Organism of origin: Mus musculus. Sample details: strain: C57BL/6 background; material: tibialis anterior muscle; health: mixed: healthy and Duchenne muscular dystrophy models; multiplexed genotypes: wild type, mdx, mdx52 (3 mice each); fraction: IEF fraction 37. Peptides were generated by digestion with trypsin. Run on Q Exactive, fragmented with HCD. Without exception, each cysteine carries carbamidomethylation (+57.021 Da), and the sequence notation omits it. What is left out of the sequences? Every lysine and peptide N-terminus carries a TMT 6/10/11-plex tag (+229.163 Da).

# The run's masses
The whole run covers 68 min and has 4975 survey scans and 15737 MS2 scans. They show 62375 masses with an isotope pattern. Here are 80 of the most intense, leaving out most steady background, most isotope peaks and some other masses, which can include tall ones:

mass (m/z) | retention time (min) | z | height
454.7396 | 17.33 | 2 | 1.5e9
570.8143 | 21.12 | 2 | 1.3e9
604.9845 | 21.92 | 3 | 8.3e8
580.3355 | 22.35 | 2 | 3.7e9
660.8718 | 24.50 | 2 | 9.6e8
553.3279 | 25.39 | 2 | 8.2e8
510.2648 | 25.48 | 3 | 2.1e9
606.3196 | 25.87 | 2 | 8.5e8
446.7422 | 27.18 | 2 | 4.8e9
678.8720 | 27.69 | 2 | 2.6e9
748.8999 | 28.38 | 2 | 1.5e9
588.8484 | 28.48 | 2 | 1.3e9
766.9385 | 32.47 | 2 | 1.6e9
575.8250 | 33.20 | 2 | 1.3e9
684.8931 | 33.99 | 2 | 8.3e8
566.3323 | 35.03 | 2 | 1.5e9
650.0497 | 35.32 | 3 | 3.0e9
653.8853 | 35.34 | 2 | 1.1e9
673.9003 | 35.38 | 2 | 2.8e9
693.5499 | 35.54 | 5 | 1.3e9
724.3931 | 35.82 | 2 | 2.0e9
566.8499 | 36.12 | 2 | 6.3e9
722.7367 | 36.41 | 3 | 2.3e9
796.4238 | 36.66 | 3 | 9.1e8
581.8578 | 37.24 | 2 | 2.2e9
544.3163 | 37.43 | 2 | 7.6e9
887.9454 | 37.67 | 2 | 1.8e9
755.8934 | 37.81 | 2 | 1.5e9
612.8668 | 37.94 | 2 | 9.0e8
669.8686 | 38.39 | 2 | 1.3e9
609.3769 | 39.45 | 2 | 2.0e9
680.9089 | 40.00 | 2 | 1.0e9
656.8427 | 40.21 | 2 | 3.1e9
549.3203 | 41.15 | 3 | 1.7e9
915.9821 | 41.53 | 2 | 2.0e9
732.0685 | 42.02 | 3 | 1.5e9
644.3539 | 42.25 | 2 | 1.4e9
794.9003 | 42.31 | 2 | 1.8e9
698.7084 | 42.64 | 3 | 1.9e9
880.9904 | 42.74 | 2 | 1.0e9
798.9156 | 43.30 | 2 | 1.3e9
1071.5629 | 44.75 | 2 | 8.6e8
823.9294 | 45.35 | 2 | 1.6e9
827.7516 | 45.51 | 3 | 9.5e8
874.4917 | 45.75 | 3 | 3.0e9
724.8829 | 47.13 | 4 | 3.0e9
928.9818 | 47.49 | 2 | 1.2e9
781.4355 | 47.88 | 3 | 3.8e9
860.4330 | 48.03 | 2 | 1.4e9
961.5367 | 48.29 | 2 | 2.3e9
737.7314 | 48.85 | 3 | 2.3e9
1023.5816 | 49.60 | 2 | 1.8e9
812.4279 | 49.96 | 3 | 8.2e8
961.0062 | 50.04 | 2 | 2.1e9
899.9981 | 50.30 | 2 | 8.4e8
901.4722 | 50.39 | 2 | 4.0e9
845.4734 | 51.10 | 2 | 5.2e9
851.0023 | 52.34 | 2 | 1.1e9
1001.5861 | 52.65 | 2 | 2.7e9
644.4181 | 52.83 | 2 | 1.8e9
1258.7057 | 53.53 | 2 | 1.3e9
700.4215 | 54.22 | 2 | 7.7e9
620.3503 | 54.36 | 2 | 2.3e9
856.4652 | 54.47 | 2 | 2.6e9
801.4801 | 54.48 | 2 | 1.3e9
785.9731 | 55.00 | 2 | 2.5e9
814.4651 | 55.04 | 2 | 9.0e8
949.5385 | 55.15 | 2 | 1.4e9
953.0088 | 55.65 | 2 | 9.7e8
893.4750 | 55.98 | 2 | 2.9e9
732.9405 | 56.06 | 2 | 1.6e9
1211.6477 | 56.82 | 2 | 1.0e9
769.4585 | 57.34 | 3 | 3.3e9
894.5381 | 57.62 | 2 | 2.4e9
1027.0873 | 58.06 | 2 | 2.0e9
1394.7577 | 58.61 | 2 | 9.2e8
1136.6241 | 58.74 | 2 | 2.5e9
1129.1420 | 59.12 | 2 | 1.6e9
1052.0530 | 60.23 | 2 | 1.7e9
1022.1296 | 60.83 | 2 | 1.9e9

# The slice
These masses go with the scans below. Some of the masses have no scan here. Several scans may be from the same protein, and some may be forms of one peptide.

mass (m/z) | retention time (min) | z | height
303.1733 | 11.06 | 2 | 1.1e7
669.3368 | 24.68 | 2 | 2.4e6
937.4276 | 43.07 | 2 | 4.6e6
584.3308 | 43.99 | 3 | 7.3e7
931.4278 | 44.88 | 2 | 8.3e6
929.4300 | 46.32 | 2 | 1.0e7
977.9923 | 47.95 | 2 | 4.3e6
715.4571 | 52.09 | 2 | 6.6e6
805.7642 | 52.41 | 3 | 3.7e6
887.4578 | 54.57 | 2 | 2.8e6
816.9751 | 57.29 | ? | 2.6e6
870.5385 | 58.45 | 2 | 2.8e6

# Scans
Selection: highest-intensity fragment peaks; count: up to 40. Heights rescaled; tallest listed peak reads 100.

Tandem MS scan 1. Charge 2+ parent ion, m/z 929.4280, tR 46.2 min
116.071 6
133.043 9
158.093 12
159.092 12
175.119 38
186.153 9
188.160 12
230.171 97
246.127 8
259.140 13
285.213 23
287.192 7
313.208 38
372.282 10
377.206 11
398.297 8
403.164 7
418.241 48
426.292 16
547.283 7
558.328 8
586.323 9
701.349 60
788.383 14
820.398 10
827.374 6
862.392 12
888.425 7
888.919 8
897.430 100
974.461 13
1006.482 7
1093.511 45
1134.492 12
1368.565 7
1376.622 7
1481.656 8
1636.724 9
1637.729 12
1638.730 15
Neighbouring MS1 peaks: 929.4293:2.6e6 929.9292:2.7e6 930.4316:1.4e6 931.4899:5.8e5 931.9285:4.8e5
Rank 1: M[Oxidation]LCDSWCIEAATR
Estimated probability: 99%
Not ruled out: n/a
Protein: Very long-chain specific acyl-CoA dehydrogenase, mitochondrial (Acadvl, P50544)
Peaks accounted for:
  133.043 Imm-C(cam)
  158.093 y(1)-NH3
  159.092 Imm-W
  175.119 y(1)
  230.171 cleaved tag
  259.140 y(2)-NH3
  377.206 b(1)
  403.164 int(CIE)
  418.241 y(4)
  426.292 b(2)-CH4SO
  547.283 y(5)
  586.323 b(3)-CH4SO
  701.349 b(4)-CH4SO
  788.383 b(5)-CH4SO
  820.398 y(7)
  897.430 prec-CH4SO^2
  974.461 b(6)-CH4SO
  1006.482 y(8)
  1093.511 y(9)
  1134.492 b(7)-CH4SO
  1368.565 y(11)
  1376.622 b(9)-CH4SO
  1481.656 y(12)

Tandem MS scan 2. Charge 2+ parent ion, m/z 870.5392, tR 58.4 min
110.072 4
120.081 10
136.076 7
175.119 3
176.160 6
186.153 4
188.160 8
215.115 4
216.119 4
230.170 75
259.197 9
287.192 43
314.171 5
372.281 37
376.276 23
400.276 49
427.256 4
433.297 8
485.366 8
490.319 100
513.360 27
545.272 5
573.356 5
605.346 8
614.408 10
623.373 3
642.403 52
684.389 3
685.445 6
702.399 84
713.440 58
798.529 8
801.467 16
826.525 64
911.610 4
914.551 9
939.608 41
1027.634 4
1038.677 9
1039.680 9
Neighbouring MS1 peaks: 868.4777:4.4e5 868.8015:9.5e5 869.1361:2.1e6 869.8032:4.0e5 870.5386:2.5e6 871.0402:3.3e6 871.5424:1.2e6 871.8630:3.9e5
Rank 1: GIIEALLVPDGGK
Estimated probability: 99%
Not ruled out: n/a
Protein: Dihydrolipoyllysine-residue succinyltransferase component of 2-oxoglutarate dehydrogenase complex, mitochondrial (Dlst, Q9D2G2)
Peaks accounted for:
  230.170 cleaved tag
  259.197 a(1)
  287.192 b(1)
  314.171 int(IEA)
  372.281 a(2)
  376.276 y(1)
  400.276 b(2)
  427.256 int(IIEA)
  433.297 y(2)
  485.366 a(3)
  490.319 y(3)
  513.360 b(3)
  605.346 y(4)
  614.408 a(4)
  642.403 b(4)
  684.389 y(5)-H2O
  685.445 a(5)
  702.399 y(5)
  713.440 b(5)
  798.529 a(6)
  801.467 y(6)
  826.525 b(6)
  911.610 a(7)
  914.551 y(7)
  939.608 b(7)
  1027.634 y(8)
  1038.677 b(8)
  1039.680 b(8) iso1

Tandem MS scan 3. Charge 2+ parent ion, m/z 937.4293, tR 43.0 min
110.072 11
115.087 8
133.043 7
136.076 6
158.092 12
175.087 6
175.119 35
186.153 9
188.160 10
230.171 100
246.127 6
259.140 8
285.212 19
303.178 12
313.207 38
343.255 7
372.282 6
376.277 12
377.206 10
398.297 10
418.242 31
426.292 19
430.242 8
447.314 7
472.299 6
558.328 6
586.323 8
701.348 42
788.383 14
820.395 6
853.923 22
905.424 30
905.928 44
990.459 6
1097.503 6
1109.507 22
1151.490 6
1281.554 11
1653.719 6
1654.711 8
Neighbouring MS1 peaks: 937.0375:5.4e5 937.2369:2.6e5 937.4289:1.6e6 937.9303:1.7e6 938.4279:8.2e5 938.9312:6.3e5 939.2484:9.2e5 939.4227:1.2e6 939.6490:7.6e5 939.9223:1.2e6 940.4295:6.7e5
Rank 1: M[Oxidation]LCDSW[Oxidation]CIEAATR
Estimated probability: 40%
Not ruled out: n/a
Protein: Very long-chain specific acyl-CoA dehydrogenase, mitochondrial (Acadvl, P50544), if the peptide is right
Peaks accounted for:
  133.043 Imm-C(cam)
  158.092 y(1)-NH3
  175.119 y(1)
  230.171 cleaved tag
  259.140 y(2)-NH3
  377.206 b(1)
  418.242 y(4)
  426.292 b(2)-CH4SO
  586.323 b(3)-CH4SO
  701.348 b(4)-CH4SO
  788.383 b(5)-CH4SO
  820.395 y(7)
  905.424 prec-CH4SO^2
  905.928 prec-CH4SO^2 iso1
  990.459 b(6)-CH4SO
  1109.507 y(9)

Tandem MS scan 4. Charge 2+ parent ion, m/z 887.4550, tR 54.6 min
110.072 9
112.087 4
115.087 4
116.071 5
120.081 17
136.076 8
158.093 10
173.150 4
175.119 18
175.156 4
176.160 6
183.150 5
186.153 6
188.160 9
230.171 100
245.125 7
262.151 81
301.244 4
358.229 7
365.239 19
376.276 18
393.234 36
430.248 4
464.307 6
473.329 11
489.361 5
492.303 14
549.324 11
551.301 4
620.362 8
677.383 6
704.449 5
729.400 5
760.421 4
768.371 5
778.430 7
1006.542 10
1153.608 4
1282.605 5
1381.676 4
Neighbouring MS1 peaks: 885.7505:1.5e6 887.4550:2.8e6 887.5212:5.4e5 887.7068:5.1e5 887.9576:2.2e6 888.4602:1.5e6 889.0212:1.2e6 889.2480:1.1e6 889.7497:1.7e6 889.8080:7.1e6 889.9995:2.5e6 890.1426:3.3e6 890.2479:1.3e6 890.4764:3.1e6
Rank 1: YVGAGTVEFIMDSR
Estimated probability: 99%
Not ruled out: n/a
Protein: Methylcrotonoyl-CoA carboxylase subunit alpha, mitochondrial (Mccc1, Q99MR8)
Peaks accounted for:
  112.087 Imm-R-NH3
  120.081 Imm-F
  136.076 Imm-Y
  158.093 y(1)-NH3
  175.119 y(1)
  230.171 cleaved tag
  245.125 y(2)-NH3
  262.151 y(2)
  365.239 a(1)
  393.234 b(1)
  464.307 a(2)
  492.303 b(2)
  549.324 b(3)
  620.362 b(4)
  677.383 b(5)
  760.421 b(6)-H2O
  768.371 y(6)
  778.430 b(6)
  1006.542 b(8)
  1153.608 b(9)
  1282.605 y(12)
  1381.676 y(13)

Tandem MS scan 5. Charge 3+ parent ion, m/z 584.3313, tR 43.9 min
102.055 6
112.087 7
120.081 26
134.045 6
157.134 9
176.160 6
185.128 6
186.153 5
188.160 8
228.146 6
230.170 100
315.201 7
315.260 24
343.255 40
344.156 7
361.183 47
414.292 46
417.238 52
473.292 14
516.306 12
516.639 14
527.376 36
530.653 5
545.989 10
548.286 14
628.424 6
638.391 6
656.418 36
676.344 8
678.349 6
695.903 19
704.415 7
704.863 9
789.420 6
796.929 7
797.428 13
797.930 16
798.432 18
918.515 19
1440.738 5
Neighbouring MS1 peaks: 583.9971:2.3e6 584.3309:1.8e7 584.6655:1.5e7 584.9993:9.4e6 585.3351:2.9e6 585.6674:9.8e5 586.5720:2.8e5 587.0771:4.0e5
Rank 1: IALEFDKDRAD
Estimated probability: 99%
Not ruled out: n/a
Protein: Serine beta-lactamase-like protein LACTB, mitochondrial (Lactb, Q9EP89)
Peaks accounted for:
  102.055 Imm-E
  112.087 Imm-R-NH3
  120.081 Imm-F
  134.045 y(1)
  157.134 int(AL-CO)
  185.128 int(AL)
  228.146 int(RA)
  230.170 cleaved tag
  315.260 a(1)
  343.255 b(1)
  344.156 y(3)-NH3
  361.183 y(3)
  414.292 b(2)
  417.238 y(5)^2
  473.292 int(DK)
  527.376 b(3)
  548.286 y(7)^2
  628.424 a(4)
  638.391 b(7)^2
  656.418 b(4)
  695.903 b(8)^2
  704.863 y(10)^2
  918.515 b(6)

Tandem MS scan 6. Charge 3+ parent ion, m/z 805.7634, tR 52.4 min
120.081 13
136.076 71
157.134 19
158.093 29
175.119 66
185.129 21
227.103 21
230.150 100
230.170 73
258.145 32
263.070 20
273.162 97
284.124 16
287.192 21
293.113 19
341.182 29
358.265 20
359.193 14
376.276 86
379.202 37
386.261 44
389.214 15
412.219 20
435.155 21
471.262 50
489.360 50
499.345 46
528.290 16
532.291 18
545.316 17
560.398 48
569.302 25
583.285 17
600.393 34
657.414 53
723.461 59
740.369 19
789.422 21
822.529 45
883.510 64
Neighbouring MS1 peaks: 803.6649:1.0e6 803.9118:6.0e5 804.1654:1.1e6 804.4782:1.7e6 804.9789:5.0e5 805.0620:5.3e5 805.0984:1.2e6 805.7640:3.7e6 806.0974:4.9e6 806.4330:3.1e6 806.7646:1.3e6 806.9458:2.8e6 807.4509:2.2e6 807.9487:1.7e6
Rank 1: GVLTGPEYEALDALPDAE[Methyl]RR
Estimated probability: 75%
Not ruled out: GVLTGPEYEALDALPDAER[Methyl]R [10%]
The fragments leave the site open.
Protein: Nucleolar protein 3 (Nol3, Q9D1X0)
Peaks accounted for, assuming the first:
  136.076 Imm-Y
  157.134 int(AL-CO)
  158.093 y(1)-NH3
  175.119 y(1)
  185.129 int(AL)
  227.103 int(PE)
  230.170 cleaved tag
  273.162 y(4)^2
  284.124 int(GPE)
  287.192 b(1)
  293.113 int(EY)
  358.265 a(2)
  379.202 y(6)^2
  386.261 b(2)
  471.262 y(8)^2
  499.345 b(3)
  528.290 y(4)-NH3
  545.316 y(4)
  583.285 int(PDAE[Methyl]R)
  600.393 b(4)
  657.414 b(5)
  740.369 y(6)-NH3
  883.510 b(7)

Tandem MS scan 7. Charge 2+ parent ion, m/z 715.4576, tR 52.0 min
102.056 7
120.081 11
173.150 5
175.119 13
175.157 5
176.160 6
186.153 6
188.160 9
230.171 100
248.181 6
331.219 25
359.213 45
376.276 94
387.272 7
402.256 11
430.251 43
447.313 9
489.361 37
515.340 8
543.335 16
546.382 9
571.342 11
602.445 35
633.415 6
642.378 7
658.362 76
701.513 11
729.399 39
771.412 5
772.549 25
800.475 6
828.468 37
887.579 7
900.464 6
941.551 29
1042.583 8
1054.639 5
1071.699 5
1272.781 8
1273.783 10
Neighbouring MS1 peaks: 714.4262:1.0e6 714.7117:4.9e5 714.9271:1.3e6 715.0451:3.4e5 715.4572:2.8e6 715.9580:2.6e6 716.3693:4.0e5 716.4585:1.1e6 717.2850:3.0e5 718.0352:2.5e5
Rank 1: EALDAVLIK
Estimated probability: 99%
Not ruled out: n/a
Protein: Phosphorylase b kinase regulatory subunit alpha, skeletal muscle isoform (Phka1, P18826)
Peaks accounted for:
  102.056 Imm-E
  230.171 cleaved tag
  331.219 a(1)
  359.213 b(1)
  376.276 y(1)
  402.256 a(2)
  430.251 b(2)
  489.361 y(2)
  515.340 a(3)
  543.335 b(3)
  602.445 y(3)
  658.362 b(4)
  701.513 y(4)
  729.399 b(5)
  772.549 y(5)
  800.475 a(6)
  828.468 b(6)
  887.579 y(6)
  941.551 b(7)
  1054.639 b(8)
  1071.699 y(8)

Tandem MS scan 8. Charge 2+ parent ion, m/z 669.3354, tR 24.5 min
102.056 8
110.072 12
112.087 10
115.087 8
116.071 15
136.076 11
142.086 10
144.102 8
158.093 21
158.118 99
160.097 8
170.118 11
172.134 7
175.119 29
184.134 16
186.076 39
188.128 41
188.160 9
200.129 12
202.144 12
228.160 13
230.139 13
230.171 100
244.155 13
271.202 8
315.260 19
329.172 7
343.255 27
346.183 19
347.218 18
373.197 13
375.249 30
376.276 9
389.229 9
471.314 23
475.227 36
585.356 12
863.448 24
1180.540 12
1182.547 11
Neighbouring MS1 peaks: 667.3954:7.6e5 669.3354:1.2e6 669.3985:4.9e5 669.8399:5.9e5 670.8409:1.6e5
Rank 1: LQNYDENGR
Estimated probability: 99%
Not ruled out: n/a
Protein: Stonin-2 (Ston2, Q8BZ60)
Peaks accounted for:
  102.056 Imm-E
  112.087 Imm-R-NH3
  136.076 Imm-Y
  158.093 y(1)-NH3
  175.119 y(1)
  230.171 cleaved tag
  315.260 a(1)
  343.255 b(1)
  346.183 y(3)
  471.314 b(2)
  475.227 y(4)
  585.356 b(3)
  863.448 b(5)

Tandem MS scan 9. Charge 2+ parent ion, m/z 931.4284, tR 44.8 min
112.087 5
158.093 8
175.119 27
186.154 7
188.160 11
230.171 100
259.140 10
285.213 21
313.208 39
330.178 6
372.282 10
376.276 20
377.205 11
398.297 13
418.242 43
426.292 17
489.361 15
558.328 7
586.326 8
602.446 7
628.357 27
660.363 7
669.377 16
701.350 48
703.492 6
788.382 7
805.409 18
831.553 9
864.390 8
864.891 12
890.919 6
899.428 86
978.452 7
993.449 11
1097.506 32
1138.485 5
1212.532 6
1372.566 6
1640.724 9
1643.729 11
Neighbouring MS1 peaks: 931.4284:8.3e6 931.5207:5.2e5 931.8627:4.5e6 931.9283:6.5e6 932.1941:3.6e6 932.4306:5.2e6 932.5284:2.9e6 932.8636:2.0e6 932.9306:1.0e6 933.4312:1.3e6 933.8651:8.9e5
Compared with scan 1, the neutral mass is about 4.00 Da heavier. The peaks in common include scan 1's b(1), y(1) and y(4). Shifted by that mass: scan 1's y(9) to 1097.506, y(11) to 1372.566.
Rank 1: M[Oxidation]LCDSW[Trp->Kynurenin]CIEAATR
Estimated probability: 90%
Not ruled out: n/a
Protein: Very long-chain specific acyl-CoA dehydrogenase, mitochondrial (Acadvl, P50544)
Peaks accounted for:
  112.087 Imm-R-NH3
  158.093 y(1)-NH3
  175.119 y(1)
  230.171 cleaved tag
  259.140 y(2)-NH3
  330.178 y(3)-NH3
  377.205 b(1)
  418.242 y(4)
  426.292 b(2)-CH4SO
  586.326 b(3)-CH4SO
  660.363 y(6)
  701.350 b(4)-CH4SO
  788.382 b(5)-CH4SO
  899.428 prec-CH4SO^2
  978.452 b(6)-CH4SO
  993.449 y(8)-NH3
  1097.506 y(9)
  1138.485 b(7)-CH4SO
  1212.532 y(10)
  1372.566 y(11)

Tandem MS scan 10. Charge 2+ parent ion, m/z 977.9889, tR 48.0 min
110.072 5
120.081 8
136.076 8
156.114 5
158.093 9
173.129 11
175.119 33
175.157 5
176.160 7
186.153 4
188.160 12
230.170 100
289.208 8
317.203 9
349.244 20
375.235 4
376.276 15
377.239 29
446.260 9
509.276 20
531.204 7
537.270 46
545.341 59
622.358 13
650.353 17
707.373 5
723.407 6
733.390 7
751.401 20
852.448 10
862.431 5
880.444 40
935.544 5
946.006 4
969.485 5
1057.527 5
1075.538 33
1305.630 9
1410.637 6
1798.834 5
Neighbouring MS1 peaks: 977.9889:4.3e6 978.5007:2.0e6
Rank 1: FCLTEPSSGSDVASIR
Estimated probability: 99%
Not ruled out: n/a
Protein: Very long-chain specific acyl-CoA dehydrogenase, mitochondrial (Acadvl, P50544)
Peaks accounted for:
  120.081 Imm-F
  158.093 y(1)-NH3
  175.119 y(1)
  230.170 cleaved tag
  349.244 a(1)
  375.235 y(3)
  377.239 b(1)
  509.276 a(2)
  531.204 int(PSSGSD)
  537.270 b(2)
  545.341 y(5)
  622.358 a(3)
  650.353 b(3)
  723.407 a(4)
  733.390 b(4)-H2O
  751.401 b(4)
  852.448 a(5)
  862.431 b(5)-H2O
  880.444 b(5)
  969.485 prec-NH3^2
  1057.527 y(11)-H2O
  1075.538 y(11)
  1305.630 y(13)
  1410.637 b(11)

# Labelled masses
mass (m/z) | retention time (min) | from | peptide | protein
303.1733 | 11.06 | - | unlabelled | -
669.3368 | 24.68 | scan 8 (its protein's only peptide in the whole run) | LQNYDENGR | Ston2 (rests on one peptide)
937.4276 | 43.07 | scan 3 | M[Oxidation]LCDSW[Oxidation]CIEAATR (only a guess) | Acadvl, if the peptide is right
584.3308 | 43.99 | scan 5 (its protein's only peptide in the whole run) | IALEFDKDRAD | Lactb (rests on one peptide)
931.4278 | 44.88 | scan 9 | M[Oxidation]LCDSW[Trp->Kynurenin]CIEAATR | Acadvl
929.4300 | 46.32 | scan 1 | M[Oxidation]LCDSWCIEAATR | Acadvl
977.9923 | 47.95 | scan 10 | FCLTEPSSGSDVASIR | Acadvl
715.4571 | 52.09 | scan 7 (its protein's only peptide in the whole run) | EALDAVLIK | Phka1 (rests on one peptide)
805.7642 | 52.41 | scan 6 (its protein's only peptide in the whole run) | GVLTGPEYEALDALPDAE[Methyl]RR (site uncertain) | Nol3 (rests on one peptide)
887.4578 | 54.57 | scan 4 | YVGAGTVEFIMDSR | Mccc1
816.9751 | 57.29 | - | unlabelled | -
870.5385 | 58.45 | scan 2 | GIIEALLVPDGGK | Dlst

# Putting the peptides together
- Scans 1, 9 and 10: 2 peptides of Very long-chain specific acyl-CoA dehydrogenase, mitochondrial (Acadvl, P50544). These scans cover residues 215-230 and 602-614 of its 656 residues. Scan 3 may belong here too.